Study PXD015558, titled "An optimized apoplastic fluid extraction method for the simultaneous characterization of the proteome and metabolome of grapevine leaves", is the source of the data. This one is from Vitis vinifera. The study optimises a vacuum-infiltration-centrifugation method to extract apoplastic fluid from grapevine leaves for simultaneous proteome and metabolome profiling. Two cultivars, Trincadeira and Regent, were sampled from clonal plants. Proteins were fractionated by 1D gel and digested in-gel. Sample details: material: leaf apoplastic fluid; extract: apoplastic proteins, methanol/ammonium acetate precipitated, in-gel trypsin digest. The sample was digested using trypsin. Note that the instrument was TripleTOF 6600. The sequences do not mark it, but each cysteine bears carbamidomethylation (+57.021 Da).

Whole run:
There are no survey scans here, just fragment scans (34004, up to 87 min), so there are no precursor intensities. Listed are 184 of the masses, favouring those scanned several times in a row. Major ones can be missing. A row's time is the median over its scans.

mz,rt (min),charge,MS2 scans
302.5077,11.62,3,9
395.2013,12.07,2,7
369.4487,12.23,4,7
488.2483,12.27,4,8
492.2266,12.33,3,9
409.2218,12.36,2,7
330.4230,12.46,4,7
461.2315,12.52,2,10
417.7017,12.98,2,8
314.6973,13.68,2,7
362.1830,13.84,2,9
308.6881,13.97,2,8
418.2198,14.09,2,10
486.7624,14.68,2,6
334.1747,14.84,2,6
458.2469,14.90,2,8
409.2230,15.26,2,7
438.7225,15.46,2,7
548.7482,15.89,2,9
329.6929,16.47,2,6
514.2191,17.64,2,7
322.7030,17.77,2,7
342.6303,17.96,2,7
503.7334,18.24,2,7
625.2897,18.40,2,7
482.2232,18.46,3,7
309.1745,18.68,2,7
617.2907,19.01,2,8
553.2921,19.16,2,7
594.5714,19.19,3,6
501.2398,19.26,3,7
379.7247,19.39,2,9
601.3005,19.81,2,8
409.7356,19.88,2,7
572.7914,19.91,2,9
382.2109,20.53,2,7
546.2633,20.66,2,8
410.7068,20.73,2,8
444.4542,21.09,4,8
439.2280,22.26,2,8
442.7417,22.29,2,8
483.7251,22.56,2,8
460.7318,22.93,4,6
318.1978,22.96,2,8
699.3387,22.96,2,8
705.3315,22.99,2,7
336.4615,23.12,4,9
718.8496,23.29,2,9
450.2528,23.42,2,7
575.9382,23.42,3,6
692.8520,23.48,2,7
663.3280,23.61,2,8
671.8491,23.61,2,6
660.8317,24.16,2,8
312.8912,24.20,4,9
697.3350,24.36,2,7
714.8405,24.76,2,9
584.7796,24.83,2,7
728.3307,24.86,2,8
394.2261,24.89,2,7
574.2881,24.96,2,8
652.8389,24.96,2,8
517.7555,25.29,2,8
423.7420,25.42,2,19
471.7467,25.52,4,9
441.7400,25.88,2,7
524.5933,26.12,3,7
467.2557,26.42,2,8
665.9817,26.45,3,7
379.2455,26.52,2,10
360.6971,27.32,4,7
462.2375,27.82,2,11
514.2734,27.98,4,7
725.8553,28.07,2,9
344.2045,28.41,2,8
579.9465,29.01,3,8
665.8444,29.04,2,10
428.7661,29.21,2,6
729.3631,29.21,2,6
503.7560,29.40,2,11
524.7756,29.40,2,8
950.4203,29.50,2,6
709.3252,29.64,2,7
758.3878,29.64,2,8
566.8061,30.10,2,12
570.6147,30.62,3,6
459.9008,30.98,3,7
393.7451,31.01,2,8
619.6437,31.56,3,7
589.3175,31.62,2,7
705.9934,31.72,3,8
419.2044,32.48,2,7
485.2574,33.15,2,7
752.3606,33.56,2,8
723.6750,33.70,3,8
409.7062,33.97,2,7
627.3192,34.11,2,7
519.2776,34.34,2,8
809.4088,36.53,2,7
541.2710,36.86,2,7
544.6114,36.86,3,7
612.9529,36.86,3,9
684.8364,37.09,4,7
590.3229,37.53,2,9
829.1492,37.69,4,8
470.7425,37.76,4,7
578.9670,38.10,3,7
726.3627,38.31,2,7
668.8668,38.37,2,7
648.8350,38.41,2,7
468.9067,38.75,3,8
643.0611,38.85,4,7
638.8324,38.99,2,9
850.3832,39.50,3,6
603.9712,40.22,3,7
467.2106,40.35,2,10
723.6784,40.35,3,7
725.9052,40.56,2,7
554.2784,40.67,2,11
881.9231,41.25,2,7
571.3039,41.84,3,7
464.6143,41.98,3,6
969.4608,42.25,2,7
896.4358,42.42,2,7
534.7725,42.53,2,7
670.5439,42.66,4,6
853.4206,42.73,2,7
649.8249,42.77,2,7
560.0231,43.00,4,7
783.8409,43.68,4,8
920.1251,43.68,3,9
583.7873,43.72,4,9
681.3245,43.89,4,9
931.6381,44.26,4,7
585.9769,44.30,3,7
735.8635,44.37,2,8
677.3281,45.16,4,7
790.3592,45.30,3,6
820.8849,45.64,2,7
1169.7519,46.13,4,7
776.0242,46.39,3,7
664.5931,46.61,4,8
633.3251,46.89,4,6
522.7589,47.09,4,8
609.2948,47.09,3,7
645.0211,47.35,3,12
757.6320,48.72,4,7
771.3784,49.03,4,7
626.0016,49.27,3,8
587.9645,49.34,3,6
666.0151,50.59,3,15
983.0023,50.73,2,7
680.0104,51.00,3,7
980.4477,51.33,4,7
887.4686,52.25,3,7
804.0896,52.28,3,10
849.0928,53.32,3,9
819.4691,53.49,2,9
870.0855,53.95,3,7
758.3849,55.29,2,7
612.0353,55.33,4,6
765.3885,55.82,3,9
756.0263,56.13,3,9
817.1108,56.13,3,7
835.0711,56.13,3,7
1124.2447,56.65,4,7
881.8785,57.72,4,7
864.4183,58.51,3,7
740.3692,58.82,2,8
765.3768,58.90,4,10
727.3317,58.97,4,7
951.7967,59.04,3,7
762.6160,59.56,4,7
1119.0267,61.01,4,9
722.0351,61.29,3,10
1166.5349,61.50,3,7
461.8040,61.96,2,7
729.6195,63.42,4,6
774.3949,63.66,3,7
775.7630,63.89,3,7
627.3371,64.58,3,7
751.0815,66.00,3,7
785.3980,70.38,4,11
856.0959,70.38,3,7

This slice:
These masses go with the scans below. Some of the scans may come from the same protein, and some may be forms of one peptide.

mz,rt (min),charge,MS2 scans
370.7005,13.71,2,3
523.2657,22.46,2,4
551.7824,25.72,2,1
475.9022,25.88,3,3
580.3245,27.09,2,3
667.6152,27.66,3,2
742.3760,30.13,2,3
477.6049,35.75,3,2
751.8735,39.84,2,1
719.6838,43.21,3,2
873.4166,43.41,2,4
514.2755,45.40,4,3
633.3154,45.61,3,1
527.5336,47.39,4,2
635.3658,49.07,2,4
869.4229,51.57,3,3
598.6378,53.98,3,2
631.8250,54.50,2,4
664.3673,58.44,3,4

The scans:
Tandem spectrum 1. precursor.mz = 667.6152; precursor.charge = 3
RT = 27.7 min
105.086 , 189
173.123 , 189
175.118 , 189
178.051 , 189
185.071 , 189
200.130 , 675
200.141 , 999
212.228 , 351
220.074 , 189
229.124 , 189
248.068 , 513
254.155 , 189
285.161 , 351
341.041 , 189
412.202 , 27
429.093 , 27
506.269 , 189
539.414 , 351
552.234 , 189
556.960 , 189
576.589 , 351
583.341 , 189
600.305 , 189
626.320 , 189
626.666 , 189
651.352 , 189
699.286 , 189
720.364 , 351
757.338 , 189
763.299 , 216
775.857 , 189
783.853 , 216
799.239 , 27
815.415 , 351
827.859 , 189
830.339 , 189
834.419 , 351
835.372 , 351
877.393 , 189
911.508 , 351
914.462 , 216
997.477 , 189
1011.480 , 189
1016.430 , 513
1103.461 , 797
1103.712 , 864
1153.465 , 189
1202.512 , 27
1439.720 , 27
Peaks accounted for: 175.12 (y1 +R) | 699.29 (y5) | 830.34 (y6 +M) | 1016.43 (y8 +SV) | 1103.46 (y9 +S) | 552.23 (y9(2+)) | 1202.51 (y10 +V) | 827.86 (y14(2+)) | 877.39 (y15(2+) +V) | 248.07 (b2 +SC) | 1153.47 (b11-H2O) | 220.07 (a2)
Plausible peptides: {"SCVEEGHVSSVMCSYNR": "99%"}
Source protein: Putative beta-D-xylosidase 5 (BXL5_5, A0A438GJP6)

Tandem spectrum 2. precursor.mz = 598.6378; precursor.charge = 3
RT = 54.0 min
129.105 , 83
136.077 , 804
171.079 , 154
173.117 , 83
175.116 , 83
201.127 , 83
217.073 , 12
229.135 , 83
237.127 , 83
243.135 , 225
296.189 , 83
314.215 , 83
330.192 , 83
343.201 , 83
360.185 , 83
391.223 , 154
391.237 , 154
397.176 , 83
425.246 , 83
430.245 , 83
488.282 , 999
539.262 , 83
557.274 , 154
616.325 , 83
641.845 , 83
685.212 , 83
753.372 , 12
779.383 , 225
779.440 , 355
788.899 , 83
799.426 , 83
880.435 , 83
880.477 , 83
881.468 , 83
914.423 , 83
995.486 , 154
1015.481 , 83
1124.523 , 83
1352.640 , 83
Peaks accounted for: 391.24 (y3 +PFK) | 488.28 (y4 +P) | 616.33 (y5 +Q) | 779.38 (y6 +Y) | 880.48 (y7 +T) | 995.49 (y8 +D) | 1124.52 (y9 +E) | 1352.64 (y11 +DL) | 201.13 (b2 +VT) | 314.22 (b3 +L) | 557.27 (b5 +QD) | 799.43 (b7 +LE) | 914.42 (b8 +D) | 1015.48 (b9 +T) | 129.11 (y1-H2O) | 788.90 (y13-NH3(2+)) | 296.19 (b3-H2O) | 425.25 (b4-NH3) | 539.26 (b5-H2O) | 243.14 (LE internal) | 343.20 (TLQ internal) | 136.08 (Imm-Y) | 881.47 (y7 13C)
Plausible peptides: {"VTLQDLEDTYQPPFK": "99%"}
Source protein: Putative beta-D-xylosidase 5 (BXL5_5, A0A438GJP6)

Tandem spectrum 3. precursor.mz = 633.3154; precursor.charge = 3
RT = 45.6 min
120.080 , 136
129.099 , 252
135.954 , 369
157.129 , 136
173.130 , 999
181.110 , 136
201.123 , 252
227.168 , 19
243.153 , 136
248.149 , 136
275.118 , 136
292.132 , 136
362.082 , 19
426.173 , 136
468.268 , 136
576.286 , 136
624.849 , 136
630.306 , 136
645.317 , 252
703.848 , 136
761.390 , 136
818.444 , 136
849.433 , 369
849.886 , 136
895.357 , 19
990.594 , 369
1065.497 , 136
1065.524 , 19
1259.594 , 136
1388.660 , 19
Peaks accounted for: 645.32 (y5) | 1065.52 (y9) | 1259.59 (y11 +GH) | 630.31 (y11(2+)) | 703.85 (y12(2+) +F) | 849.43 (y14(2+) +YQ) | 201.12 (b2 +SL) | 129.10 (y1-H2O) | 1388.66 (y12-H2O) | 173.13 (a2) | 292.13 (YQ internal) | 120.08 (Imm-F)
Plausible peptides: {"SLYQFGHGLSYSTFYK": "75%", "anything else": "25%"}
Source protein: Putative beta-D-xylosidase 5 (BXL5_5, A0A438GJP6), if the peptide is right

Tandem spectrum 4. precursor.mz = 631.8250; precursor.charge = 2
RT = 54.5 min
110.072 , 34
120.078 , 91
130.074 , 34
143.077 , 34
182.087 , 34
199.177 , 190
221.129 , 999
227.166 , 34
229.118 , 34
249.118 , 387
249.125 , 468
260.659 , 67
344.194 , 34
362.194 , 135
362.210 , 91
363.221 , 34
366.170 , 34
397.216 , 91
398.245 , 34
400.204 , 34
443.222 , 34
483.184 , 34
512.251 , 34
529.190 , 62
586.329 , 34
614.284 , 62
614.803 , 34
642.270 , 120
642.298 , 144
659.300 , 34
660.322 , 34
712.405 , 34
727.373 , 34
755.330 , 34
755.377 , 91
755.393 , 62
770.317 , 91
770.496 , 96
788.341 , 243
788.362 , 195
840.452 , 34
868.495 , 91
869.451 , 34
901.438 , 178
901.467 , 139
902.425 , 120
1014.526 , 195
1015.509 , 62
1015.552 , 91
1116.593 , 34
Peaks accounted for: 397.22 (y3 +HLQ) | 512.25 (y4 +D) | 659.30 (y5 +F) | 788.36 (y6 +E) | 901.44 (y7 +I) | 1014.53 (y8 +L) | 249.13 (b2 +TF) | 362.21 (b3 +L) | 1116.59 (b9) | 642.30 (y5-NH3) | 344.19 (b3-H2O) | 586.33 (b5-H2O) | 221.13 (a2) | 110.07 (Imm-H) | 120.08 (Imm-F)
Plausible peptides: {"TFLIEFDHLQ": "99%"}
Source protein: Alpha-mannosidase (VIT_14s0068g01110, D7SVH6)

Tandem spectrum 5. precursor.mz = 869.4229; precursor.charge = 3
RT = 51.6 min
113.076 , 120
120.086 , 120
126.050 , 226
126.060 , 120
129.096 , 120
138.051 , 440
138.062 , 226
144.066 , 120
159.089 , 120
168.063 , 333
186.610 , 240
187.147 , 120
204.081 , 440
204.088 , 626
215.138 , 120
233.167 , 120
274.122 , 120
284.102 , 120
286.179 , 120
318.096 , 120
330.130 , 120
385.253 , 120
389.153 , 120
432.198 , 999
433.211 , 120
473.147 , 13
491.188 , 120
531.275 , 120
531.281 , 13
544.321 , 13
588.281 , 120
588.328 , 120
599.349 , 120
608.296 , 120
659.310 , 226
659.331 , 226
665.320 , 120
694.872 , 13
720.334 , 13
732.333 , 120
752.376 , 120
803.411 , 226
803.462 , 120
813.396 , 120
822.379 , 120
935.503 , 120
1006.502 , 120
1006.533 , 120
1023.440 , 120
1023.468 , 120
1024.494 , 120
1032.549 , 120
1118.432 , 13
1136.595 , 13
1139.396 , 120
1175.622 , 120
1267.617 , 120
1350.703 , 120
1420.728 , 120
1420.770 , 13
Peaks accounted for: 432.20 (y3 +PCR) | 531.28 (y4 +V) | 588.28 (y5 +G) | 659.33 (y6 +A) | 822.38 (y7 +Y) | 1023.47 (y9 +SN) | 1136.60 (y10 +L) | 1267.62 (y11 +M) | 215.14 (b2 +TL) | 286.18 (b3 +A) | 385.25 (b4 +V) | 935.50 (b10-NH3) | 1006.53 (b11-NH3) | 187.15 (a2) | 433.21 (TMLS internal)
Plausible peptides: {"TLAVIGPNADATNTMLSNYAGVPCR": "90%"}
Source protein: Putative beta-D-xylosidase 5 (BXL5_5, A0A438GJP6)

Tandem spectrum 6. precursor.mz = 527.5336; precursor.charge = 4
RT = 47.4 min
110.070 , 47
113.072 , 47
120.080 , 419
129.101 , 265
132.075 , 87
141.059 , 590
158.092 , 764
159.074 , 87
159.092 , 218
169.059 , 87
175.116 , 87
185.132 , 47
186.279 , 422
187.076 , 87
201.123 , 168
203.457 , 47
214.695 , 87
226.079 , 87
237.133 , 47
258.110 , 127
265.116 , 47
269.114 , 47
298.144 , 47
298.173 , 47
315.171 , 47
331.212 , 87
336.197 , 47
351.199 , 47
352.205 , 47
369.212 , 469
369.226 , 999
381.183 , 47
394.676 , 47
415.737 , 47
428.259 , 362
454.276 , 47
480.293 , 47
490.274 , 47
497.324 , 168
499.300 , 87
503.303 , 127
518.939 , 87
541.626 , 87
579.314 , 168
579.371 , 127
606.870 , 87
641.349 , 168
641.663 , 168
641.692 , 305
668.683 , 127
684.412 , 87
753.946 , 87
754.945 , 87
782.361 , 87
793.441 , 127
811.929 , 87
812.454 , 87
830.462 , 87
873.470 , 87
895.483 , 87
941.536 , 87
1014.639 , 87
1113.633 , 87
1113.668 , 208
Peaks accounted for: 175.12 (y1 +R) | 369.23 (y3 +PP) | 497.32 (y4 +K) | 830.46 (y6 +FW) | 415.74 (y6(2+)) | 1113.67 (y9 +VLA) | 606.87 (y10(2+) +V) | 503.30 (y13(3+) +GTH) | 811.93 (y14(2+) +D) | 541.63 (y14(3+)) | 579.31 (y15(3+) +I) | 641.35 (y17(3+) +GE) | 352.21 (y3-NH3) | 480.29 (y4-NH3) | 499.30 (y8-NH3(2+)) | 169.06 (b2-NH3) | 226.08 (b3-NH3) | 158.09 (a2) | 159.07 (GT internal) | 185.13 (LA internal) | 237.13 (HV internal) | 258.11 (AGE internal) | 110.07 (Imm-H) | 120.08 (Imm-F) | 159.09 (Imm-W) | 641.69 (y17(3+) 13C)
Plausible peptides: {"NAGEIDGTHVVLAFWKPPR": "99%"}
Source protein: Putative beta-D-xylosidase 5 (BXL5_5, A0A438GJP6)

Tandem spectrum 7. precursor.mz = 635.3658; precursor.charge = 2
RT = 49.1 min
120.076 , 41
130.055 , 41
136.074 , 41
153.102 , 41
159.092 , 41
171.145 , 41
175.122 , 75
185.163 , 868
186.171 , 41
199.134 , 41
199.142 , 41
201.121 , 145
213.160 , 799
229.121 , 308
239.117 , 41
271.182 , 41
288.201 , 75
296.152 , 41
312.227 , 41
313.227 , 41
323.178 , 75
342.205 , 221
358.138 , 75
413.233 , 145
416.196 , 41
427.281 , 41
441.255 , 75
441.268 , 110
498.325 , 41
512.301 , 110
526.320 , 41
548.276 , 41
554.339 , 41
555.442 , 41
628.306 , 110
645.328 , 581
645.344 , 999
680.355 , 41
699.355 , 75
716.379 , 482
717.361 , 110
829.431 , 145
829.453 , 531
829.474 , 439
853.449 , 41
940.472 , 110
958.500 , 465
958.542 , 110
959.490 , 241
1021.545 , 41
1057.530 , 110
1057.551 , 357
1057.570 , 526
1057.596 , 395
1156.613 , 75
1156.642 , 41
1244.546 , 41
Peaks accounted for: 175.12 (y1 +R) | 288.20 (y2 +I) | 548.28 (y4 +ME) | 645.34 (y5 +P) | 323.18 (y5(2+)) | 716.38 (y6 +A) | 829.45 (y7 +L) | 958.50 (y8 +E) | 1057.57 (y9 +V) | 1156.64 (y10 +V) | 213.16 (b2 +LV) | 312.23 (b3 +V) | 441.27 (b4 +E) | 554.34 (b5 +L) | 271.18 (y2-NH3) | 628.31 (y5-NH3) | 699.36 (y6-NH3) | 940.47 (y8-H2O) | 185.16 (a2) | 171.15 (VV-CO internal) | 199.14 (VV internal) | 201.12 (VE-CO internal) | 229.12 (VE internal) | 342.21 (VEL internal) | 358.14 (PME internal) | 413.23 (VELA internal) | 959.49 (y8 13C)
Plausible peptides: {"LVVELAPMEIR": "99%"}
Source protein: Alpha-mannosidase (VIT_14s0068g01110, D7SVH6)

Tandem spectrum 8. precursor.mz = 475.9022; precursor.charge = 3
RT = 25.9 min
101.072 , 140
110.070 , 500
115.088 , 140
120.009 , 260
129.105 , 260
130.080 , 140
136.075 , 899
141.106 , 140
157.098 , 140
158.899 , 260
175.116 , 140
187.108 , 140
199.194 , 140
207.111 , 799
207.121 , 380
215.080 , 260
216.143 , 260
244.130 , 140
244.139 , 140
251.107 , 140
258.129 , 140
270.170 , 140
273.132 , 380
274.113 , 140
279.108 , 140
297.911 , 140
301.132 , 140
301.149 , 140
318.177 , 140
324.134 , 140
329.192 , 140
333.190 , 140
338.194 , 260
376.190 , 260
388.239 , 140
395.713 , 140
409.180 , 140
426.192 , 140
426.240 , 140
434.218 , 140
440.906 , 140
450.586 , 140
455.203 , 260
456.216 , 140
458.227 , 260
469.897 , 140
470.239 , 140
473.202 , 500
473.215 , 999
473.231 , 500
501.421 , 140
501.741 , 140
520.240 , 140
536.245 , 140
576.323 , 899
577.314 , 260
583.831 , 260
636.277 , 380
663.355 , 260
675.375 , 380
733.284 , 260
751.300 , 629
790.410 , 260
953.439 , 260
Peaks accounted for: 333.19 (y2 +WK) | 576.32 (y4 +DK) | 675.38 (y5 +V) | 338.19 (y5(2+)) | 790.41 (y6 +D) | 395.71 (y6(2+)) | 301.13 (b2 +HY) | 473.22 (b4 +TA) | 636.28 (b5 +Y) | 751.30 (b6 +D) | 129.11 (y1-H2O) | 329.19 (y5-H2O(2+)) | 455.20 (b4-H2O) | 733.28 (b6-H2O) | 273.13 (a2) | 469.90 (prec-H2O(3+)) | 244.13 (DK internal) | 458.23 (DVDK internal) | 110.07 (Imm-H) | 136.08 (Imm-Y) | 470.24 (prec-H2O(3+) 13C)
Plausible peptides: {"HYTAYDVDKWK": "90%"}
Source protein: Putative beta-D-xylosidase 5 (BXL5_5, A0A438GJP6)

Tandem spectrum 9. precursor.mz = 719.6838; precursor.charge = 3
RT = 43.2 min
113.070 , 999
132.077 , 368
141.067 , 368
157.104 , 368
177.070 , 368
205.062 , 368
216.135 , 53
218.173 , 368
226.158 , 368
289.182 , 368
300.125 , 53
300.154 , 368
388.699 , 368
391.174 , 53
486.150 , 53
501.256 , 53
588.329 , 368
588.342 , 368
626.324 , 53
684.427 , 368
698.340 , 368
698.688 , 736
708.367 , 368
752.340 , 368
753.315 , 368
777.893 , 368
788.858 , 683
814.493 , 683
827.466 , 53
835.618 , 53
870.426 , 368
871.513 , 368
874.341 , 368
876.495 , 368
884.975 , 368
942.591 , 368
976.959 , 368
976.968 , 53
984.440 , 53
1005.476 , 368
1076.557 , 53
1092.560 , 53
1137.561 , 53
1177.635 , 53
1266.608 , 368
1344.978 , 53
Peaks accounted for: 289.18 (y3 +AAK) | 588.33 (y6 +ALD) | 814.49 (y8 +LL) | 942.59 (y9 +Q) | 777.89 (y14(2+)) | 827.47 (y15(2+) +V) | 884.98 (y16(2+) +D) | 976.97 (y18(2+) +PS) | 1005.48 (y19(2+) +G) | 205.06 (b2 +M[+15.9949]G) | 1177.64 (y11-NH3) | 141.07 (b2-CH4SO) | 486.15 (b5-H2O) | 177.07 (a2) | 698.34 (prec-CH4SO(3+)) | 300.15 (ALD internal)
Plausible peptides: {"M[+15.9949]GPSDVCTVDHQLLALDAAK": "90%"}
Source protein: Putative beta-D-xylosidase 5 (BXL5_5, A0A438GJP6)

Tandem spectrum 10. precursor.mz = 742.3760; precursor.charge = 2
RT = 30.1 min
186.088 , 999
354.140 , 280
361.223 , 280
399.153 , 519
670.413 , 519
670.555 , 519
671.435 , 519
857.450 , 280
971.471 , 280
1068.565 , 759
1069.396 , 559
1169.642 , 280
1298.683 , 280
Peaks accounted for: 361.22 (y3 +VSR) | 670.41 (y6 +PLV) | 1068.57 (y10) | 1169.64 (y11 +T) | 1298.68 (y12 +E) | 186.09 (b2 +GQ) | 399.15 (b4-NH3)
Plausible peptides: {"GQETPGEDPLVVSR": "90%"}
Source protein: Putative beta-D-xylosidase 5 (BXL5_5, A0A438GJP6)

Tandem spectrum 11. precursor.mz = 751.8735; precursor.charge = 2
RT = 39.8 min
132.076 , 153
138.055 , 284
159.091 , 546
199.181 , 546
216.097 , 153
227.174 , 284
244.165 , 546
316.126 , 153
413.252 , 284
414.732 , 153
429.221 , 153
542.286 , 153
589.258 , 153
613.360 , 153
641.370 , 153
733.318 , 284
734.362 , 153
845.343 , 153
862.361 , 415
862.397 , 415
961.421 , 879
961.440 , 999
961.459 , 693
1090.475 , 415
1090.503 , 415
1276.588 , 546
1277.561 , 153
Peaks accounted for: 244.17 (y2 +PK) | 733.32 (y7) | 862.40 (y8 +E) | 961.44 (y9 +V) | 1090.50 (y10 +E) | 1276.59 (y11 +W) | 227.17 (b2 +LI) | 413.25 (b3 +W) | 542.29 (b4 +E) | 641.37 (b5 +V) | 845.34 (y8-NH3) | 199.18 (a2) | 613.36 (a5) | 316.13 (WE internal) | 159.09 (Imm-W)
Plausible peptides: {"LIWEVEGSSEEPK": "99%"}
Source protein: Alpha-mannosidase (VIT_14s0068g01110, D7SVH6)

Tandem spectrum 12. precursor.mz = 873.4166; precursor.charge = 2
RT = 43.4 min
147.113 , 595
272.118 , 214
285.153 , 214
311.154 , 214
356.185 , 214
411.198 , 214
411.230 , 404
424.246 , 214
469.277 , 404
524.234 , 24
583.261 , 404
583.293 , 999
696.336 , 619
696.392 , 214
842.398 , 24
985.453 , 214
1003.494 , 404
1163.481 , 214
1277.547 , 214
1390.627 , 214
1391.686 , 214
Peaks accounted for: 147.11 (y1 +K) | 411.23 (y3 +YT) | 583.26 (y5 +GD) | 696.34 (y6 +L) | 1003.49 (y9 +GSY) | 1163.48 (y10 +C) | 1277.55 (y11 +N) | 1390.63 (y12 +L) | 356.19 (b4) | 469.28 (b5 +L) | 842.40 (y7-NH3) | 985.45 (y9-H2O) | 285.15 (GLN internal)
Plausible peptides: {"AGLNLNCGSYLGDYTK": "99%"}
Source protein: Putative beta-D-xylosidase 5 (BXL5_5, A0A438GJP6)

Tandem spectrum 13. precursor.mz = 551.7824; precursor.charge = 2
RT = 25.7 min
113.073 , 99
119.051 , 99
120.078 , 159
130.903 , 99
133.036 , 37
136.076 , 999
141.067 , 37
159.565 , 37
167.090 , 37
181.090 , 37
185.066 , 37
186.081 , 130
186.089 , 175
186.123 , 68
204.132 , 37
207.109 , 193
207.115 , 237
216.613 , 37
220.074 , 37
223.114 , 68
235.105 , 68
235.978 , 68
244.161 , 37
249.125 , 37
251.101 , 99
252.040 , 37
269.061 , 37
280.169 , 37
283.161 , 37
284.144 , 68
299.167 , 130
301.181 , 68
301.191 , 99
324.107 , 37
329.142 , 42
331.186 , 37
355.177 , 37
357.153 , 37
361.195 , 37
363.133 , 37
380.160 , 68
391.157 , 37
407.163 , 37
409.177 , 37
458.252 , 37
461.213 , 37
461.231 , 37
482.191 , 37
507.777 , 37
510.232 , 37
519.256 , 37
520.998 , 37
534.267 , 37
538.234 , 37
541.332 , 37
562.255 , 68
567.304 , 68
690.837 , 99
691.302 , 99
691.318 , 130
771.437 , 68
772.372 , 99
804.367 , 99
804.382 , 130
Peaks accounted for: 204.13 (y2 +GK) | 301.19 (y3 +P) | 461.21 (y4 +C) | 562.26 (y5 +T) | 691.30 (y6 +E) | 804.38 (y7 +L) | 186.09 (b2 +AN) | 299.17 (b3 +L) | 186.12 (y2-H2O)
Plausible peptides: {"ANLLETCPGK": "90%"}
Source protein: Osmotin-like protein (OLP1, A0A438G1Q7)

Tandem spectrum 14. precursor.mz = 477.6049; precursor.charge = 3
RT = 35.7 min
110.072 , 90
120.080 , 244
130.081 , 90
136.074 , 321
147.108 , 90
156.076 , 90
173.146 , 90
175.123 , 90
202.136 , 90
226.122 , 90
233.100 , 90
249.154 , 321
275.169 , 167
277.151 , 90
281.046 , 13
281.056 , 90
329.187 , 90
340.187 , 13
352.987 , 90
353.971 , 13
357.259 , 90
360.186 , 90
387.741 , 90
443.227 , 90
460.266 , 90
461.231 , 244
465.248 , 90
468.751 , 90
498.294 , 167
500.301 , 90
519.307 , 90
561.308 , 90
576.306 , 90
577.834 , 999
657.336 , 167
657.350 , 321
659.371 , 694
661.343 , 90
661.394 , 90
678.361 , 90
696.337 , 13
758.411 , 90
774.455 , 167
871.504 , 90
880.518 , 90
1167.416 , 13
Peaks accounted for: 147.11 (y1 +K) | 275.17 (y3 +GA) | 461.23 (y5 +GE) | 657.35 (y7 +PV) | 329.19 (y7(2+)) | 443.23 (y9(2+) +ID) | 577.83 (y11(2+) +IR) | 659.37 (y12(2+) +Y) | 277.15 (b2 +LY) | 774.46 (b6) | 387.74 (b6(2+)) | 871.50 (b7 +P) | 249.15 (a2) | 498.29 (IRID internal) | 136.07 (Imm-Y)
Plausible peptides: {"LYIRIDPVGEGAK": "99%"}
Source protein: Alpha-mannosidase (VIT_14s0068g01110, D7SVH6)

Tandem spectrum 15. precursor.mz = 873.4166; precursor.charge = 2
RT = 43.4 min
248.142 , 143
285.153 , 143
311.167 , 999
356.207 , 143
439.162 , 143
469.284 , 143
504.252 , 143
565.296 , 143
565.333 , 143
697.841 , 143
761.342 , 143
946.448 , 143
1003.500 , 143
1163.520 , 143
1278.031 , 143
Peaks accounted for: 946.45 (y8) | 1003.50 (y9 +G) | 356.21 (b4) | 469.28 (b5 +L) | 1163.52 (b11) | 565.30 (b6-H2O)
Plausible peptides: {"AGLNLNCGSYLGDYTK": "90%"}
Source protein: Putative beta-D-xylosidase 5 (BXL5_5, A0A438GJP6)

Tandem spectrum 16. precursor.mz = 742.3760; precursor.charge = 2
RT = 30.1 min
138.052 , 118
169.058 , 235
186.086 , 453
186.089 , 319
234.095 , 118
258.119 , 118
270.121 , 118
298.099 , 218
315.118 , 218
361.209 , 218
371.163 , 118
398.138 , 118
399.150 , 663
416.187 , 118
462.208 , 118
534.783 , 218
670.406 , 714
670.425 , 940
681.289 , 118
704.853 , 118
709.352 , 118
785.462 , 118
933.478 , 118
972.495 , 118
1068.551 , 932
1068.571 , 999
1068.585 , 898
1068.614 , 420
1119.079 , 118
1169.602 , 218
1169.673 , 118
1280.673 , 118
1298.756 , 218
Same precursor as scan 10 and at about the same time. Shared peaks include that scan's b2, y6 and y10.
Peaks accounted for: 361.21 (y3 +VSR) | 670.43 (y6 +PLV) | 785.46 (y7 +D) | 1068.57 (y10 +PGE) | 534.78 (y10(2+)) | 1169.60 (y11 +T) | 186.09 (b2 +GQ) | 315.12 (b3 +E) | 416.19 (b4 +T) | 1280.67 (y12-H2O) | 704.85 (y13-H2O(2+)) | 169.06 (b2-NH3) | 298.10 (b3-NH3) | 399.15 (b4-NH3) | 681.29 (b7-H2O)
Plausible peptides: {"GQETPGEDPLVVSR": "90%"}
Source protein: Putative beta-D-xylosidase 5 (BXL5_5, A0A438GJP6)

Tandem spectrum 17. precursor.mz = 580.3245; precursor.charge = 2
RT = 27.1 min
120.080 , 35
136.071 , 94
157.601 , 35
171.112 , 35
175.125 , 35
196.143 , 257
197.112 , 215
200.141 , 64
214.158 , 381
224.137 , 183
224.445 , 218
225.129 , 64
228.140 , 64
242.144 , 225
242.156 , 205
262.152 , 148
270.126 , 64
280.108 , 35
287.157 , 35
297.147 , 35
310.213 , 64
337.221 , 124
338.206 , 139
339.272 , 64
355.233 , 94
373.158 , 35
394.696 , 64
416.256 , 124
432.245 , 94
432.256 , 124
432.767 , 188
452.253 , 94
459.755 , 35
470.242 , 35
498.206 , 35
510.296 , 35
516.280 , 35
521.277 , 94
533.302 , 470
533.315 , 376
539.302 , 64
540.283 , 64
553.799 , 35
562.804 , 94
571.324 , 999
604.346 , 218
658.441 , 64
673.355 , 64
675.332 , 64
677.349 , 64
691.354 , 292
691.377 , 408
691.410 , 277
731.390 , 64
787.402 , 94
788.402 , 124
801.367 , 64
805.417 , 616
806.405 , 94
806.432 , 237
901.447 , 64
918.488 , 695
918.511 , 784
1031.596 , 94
Peaks accounted for: 175.13 (y1 +R) | 262.15 (y2 +S) | 432.26 (y4 +GI) | 533.30 (y5 +T) | 604.35 (y6 +A) | 691.38 (y7 +S) | 805.42 (y8 +N) | 918.51 (y9 +I) | 459.76 (y9(2+)) | 1031.60 (y10 +L) | 516.28 (y10(2+)) | 242.14 (b2 +QL) | 355.23 (b3 +I) | 673.36 (y7-H2O) | 787.40 (y8-H2O) | 788.40 (y8-NH3) | 394.70 (y8-NH3(2+)) | 901.45 (y9-NH3) | 224.14 (b2-H2O) | 225.13 (b2-NH3) | 337.22 (b3-H2O) | 338.21 (b3-NH3) | 452.25 (b4-NH3) | 539.30 (b5-NH3) | 214.16 (a2) | 571.32 (prec-H2O(2+)) | 171.11 (GI internal) | 806.43 (y8 13C)
Plausible peptides: {"QLINSATGISR": "99%"}
Source protein: Putative beta-D-xylosidase 5 (BXL5_5, A0A438GJP6)

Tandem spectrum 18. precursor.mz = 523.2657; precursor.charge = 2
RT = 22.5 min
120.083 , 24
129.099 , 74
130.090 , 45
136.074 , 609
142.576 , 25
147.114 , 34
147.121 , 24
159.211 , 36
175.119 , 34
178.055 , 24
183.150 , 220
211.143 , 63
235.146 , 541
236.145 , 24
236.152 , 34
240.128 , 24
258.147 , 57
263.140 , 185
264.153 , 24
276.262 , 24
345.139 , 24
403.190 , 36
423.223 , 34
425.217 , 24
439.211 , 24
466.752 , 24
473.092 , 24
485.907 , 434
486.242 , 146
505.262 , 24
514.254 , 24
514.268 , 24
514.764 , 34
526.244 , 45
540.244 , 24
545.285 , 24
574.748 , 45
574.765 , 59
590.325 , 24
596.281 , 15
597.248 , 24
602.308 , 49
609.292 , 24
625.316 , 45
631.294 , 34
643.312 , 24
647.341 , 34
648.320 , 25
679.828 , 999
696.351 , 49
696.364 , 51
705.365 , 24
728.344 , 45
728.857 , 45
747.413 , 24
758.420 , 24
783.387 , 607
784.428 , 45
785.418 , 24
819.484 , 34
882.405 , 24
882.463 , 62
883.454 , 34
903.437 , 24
Peaks accounted for: 147.11 (y1 +K) | 439.21 (y3 +YE) | 526.24 (y4 +S) | 625.32 (y5 +V) | 696.35 (y6 +A) | 783.39 (y7 +S) | 882.46 (y8 +V) | 263.14 (b2 +YV) | 129.10 (y1-H2O) | 130.09 (y1-NH3) | 258.15 (y2-H2O) | 403.19 (b4-H2O) | 235.15 (a2) | 514.25 (prec-H2O(2+)) | 514.76 (prec-NH3(2+)) | 136.07 (Imm-Y) | 236.15 (a2 13C) | 236.15 (a2 13C) | 883.45 (y8 13C)
Plausible peptides: {"YVSAVSYEK": "98%"}
Source protein: Putative beta-D-xylosidase 5 (BXL5_5, A0A438GJP6)

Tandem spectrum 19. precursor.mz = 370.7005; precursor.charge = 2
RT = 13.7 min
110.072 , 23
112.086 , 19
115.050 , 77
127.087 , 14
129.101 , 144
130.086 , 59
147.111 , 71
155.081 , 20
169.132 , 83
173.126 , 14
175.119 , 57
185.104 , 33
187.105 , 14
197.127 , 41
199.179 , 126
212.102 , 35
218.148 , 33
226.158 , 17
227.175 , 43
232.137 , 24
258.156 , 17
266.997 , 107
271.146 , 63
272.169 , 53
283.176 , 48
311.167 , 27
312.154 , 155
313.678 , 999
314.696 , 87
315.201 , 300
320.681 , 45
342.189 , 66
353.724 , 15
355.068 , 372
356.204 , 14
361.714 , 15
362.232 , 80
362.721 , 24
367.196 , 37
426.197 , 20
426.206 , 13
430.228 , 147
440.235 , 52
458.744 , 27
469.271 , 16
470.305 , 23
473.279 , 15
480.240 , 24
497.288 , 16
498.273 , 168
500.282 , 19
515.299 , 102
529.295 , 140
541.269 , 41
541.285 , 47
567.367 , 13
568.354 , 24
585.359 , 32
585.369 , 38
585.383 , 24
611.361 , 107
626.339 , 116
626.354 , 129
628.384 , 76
Peaks accounted for: 147.11 (y1 +K) | 218.15 (y2 +A) | 315.20 (y3 +P) | 430.23 (y4 +D) | 529.30 (y5 +V) | 626.35 (y6 +P) | 313.68 (y6(2+)) | 342.19 (y7(2+) +G) | 115.05 (b2 +GG) | 212.10 (b3 +P) | 311.17 (b4 +V) | 426.20 (b5 +D) | 129.10 (y1-H2O) | 130.09 (y1-NH3) | 283.18 (a4) | 127.09 (GP-CO internal) | 155.08 (GP internal) | 169.13 (PV-CO internal) | 197.13 (PV internal) | 312.15 (PVD internal) | 480.24 (PVDPA internal)
Plausible peptides: {"GGPVDPAK": "95%"}
Source protein: Alpha-mannosidase (VIT_14s0068g01110, D7SVH6)

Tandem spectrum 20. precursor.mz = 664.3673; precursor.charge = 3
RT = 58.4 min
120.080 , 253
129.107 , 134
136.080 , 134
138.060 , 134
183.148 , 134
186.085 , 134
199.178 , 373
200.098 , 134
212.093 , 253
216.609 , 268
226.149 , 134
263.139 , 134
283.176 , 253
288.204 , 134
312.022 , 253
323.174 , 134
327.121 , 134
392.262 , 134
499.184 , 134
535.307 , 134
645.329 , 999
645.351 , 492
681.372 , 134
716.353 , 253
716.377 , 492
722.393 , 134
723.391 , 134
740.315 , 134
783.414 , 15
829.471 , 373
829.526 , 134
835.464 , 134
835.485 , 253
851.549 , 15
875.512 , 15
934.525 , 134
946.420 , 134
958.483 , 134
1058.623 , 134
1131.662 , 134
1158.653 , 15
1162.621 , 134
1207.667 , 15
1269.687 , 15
Compared with scan 7, this peptide measures about 721.36 Da heavier. Shared peaks include scan 7's y2, y5, y5(2+), y6, y7 and y8. Moved by the same mass: that scan's b2 to 934.53 (b10 here), b4 to 1162.62 (b12 here).
Peaks accounted for: 288.20 (y2 +IR) | 645.33 (y5 +PME) | 323.17 (y5(2+)) | 716.38 (y6 +A) | 829.47 (y7 +L) | 958.48 (y8 +E) | 1269.69 (y11 +LVV) | 722.39 (b8) | 835.46 (b9 +L) | 934.53 (b10 +V) | 1162.62 (b12 +VE)
Plausible peptides: {"GGPVDPAKLVVELAPMEIR": "90%"}
Source protein: Alpha-mannosidase (VIT_14s0068g01110, D7SVH6)

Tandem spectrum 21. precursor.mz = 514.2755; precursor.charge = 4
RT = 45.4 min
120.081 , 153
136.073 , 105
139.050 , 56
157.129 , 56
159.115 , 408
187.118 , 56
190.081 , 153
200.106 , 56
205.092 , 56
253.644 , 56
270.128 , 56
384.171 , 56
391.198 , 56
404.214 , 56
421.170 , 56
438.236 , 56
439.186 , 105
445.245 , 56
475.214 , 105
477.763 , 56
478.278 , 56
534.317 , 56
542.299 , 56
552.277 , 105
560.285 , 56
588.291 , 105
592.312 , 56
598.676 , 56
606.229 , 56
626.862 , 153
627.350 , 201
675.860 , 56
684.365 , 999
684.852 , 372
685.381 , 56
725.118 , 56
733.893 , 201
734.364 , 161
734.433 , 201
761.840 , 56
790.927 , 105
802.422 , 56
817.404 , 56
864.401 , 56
Peaks accounted for: 477.76 (y7(2+)) | 534.32 (y8(2+) +I) | 626.86 (y10(2+) +GQ) | 684.37 (y11(2+) +D) | 733.89 (y12(2+) +V) | 475.21 (b6) | 588.29 (b7 +L) | 802.42 (b9 +VD) | 627.35 (b18(3+)) | 675.86 (y11-NH3(2+)) | 159.12 (a2)
Plausible peptides: {"SVGGSSLVDGQIELMLHRR": "85%", "anything else": "15%"}
Source protein: Alpha-mannosidase (VIT_14s0068g01110, D7SVH6)

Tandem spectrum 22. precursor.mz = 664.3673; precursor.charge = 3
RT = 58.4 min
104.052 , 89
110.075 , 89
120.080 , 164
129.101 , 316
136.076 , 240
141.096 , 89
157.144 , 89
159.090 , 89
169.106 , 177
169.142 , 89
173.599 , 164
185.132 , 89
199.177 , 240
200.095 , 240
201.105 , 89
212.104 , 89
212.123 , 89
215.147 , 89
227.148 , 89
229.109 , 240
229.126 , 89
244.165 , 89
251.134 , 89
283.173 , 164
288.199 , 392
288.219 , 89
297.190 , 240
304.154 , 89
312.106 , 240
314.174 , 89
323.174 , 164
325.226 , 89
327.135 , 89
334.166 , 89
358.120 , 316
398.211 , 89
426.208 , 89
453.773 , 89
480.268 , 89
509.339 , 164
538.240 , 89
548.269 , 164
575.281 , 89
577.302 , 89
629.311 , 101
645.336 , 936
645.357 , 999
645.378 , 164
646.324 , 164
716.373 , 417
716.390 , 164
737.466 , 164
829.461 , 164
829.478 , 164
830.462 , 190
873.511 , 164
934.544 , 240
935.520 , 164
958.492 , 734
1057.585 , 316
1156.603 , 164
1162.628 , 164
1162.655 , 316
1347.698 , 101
The same precursor as scan 20 and at about the same time. Recurring here: scan 20's b10, y2, y5, y5(2+), y6, y7 and y8.
Peaks accounted for: 288.20 (y2 +IR) | 548.27 (y4 +ME) | 645.34 (y5 +P) | 323.17 (y5(2+)) | 716.37 (y6 +A) | 829.46 (y7 +L) | 958.49 (y8 +E) | 1057.59 (y9 +V) | 1156.60 (y10 +V) | 645.36 (y18(3+)) | 212.10 (b3 +GGP) | 426.21 (b5 +VD) | 934.54 (b10) | 1162.66 (b12 +VE) | 314.17 (y5-H2O(2+)) | 297.19 (PAK internal) | 509.34 (PAKLV internal) | 104.05 (Imm-M)
Plausible peptides: {"GGPVDPAKLVVELAPMEIR": "90%"}
Source protein: Alpha-mannosidase (VIT_14s0068g01110, D7SVH6)

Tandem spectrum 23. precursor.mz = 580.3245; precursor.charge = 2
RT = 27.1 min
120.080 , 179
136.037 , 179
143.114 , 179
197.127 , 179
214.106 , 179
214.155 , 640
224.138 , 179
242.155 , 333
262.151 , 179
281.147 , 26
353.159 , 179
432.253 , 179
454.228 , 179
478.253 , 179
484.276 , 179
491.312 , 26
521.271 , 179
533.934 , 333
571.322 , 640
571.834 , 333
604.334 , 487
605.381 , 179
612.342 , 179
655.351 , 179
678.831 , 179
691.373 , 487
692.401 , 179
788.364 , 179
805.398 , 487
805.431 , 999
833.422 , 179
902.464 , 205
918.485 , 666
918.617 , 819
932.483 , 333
The same precursor as scan 17 and at about the same time. Recurring here: scan 17's y2, y4, y6, y7 and y8.
Peaks accounted for: 262.15 (y2 +SR) | 432.25 (y4 +GI) | 604.33 (y6 +AT) | 691.37 (y7 +S) | 805.43 (y8 +N) | 918.49 (y9 +I) | 242.16 (b2 +QL) | 788.36 (y8-NH3) | 224.14 (b2-H2O) | 214.16 (a2) | 571.32 (prec-H2O(2+)) | 571.83 (prec-NH3(2+))
Plausible peptides: {"QLINSATGISR": "99%"}
Source protein: Putative beta-D-xylosidase 5 (BXL5_5, A0A438GJP6)

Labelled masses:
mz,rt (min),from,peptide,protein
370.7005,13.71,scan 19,GGPVDPAK,Alpha-mannosidase (D7SVH6)
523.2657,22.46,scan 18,YVSAVSYEK,Putative beta-D-xylosidase 5 (A0A438GJP6)
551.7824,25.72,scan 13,ANLLETCPGK,OLP1
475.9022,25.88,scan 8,HYTAYDVDKWK,Putative beta-D-xylosidase 5 (A0A438GJP6)
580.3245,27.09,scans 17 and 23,QLINSATGISR,Putative beta-D-xylosidase 5 (A0A438GJP6)
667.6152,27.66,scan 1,SCVEEGHVSSVMCSYNR,Putative beta-D-xylosidase 5 (A0A438GJP6)
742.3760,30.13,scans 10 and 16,GQETPGEDPLVVSR,Putative beta-D-xylosidase 5 (A0A438GJP6)
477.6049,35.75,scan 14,LYIRIDPVGEGAK,Alpha-mannosidase (D7SVH6)
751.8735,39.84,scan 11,LIWEVEGSSEEPK,Alpha-mannosidase (D7SVH6)
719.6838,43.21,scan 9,M[+15.9949]GPSDVCTVDHQLLALDAAK,Putative beta-D-xylosidase 5 (A0A438GJP6)
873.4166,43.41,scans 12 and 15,AGLNLNCGSYLGDYTK,Putative beta-D-xylosidase 5 (A0A438GJP6)
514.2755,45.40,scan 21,SVGGSSLVDGQIELMLHRR,Alpha-mannosidase (D7SVH6)
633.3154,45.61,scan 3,SLYQFGHGLSYSTFYK (uncertain),"Putative beta-D-xylosidase 5 (A0A438GJP6), if the peptide is right"
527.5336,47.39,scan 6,NAGEIDGTHVVLAFWKPPR,Putative beta-D-xylosidase 5 (A0A438GJP6)
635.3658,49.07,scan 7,LVVELAPMEIR,Alpha-mannosidase (D7SVH6)
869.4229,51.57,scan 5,TLAVIGPNADATNTMLSNYAGVPCR,Putative beta-D-xylosidase 5 (A0A438GJP6)
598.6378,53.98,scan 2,VTLQDLEDTYQPPFK,Putative beta-D-xylosidase 5 (A0A438GJP6)
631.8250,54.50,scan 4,TFLIEFDHLQ,Alpha-mannosidase (D7SVH6)
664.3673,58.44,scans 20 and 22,GGPVDPAKLVVELAPMEIR,Alpha-mannosidase (D7SVH6)

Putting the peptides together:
- Scans 1, 2, 5, 6, 8, 9, 10, 12, 15, 16, 17, 18 and 23: 10 peptides of Putative beta-D-xylosidase 5 (BXL5_5, A0A438GJP6). These scans cover residues 91-101, 191-204, 235-245, 256-287, 344-359, 401-420, 441-465, 476-484 and 719-737 of its 949 residues. Scan 3 may belong here too.
- Scans 4, 7, 11, 14, 19, 20, 21 and 22: 7 peptides of Alpha-mannosidase (VIT_14s0068g01110, D7SVH6). These scans cover residues 789-807, 839-851, 965-977 and 981-1009 of its 1013 residues.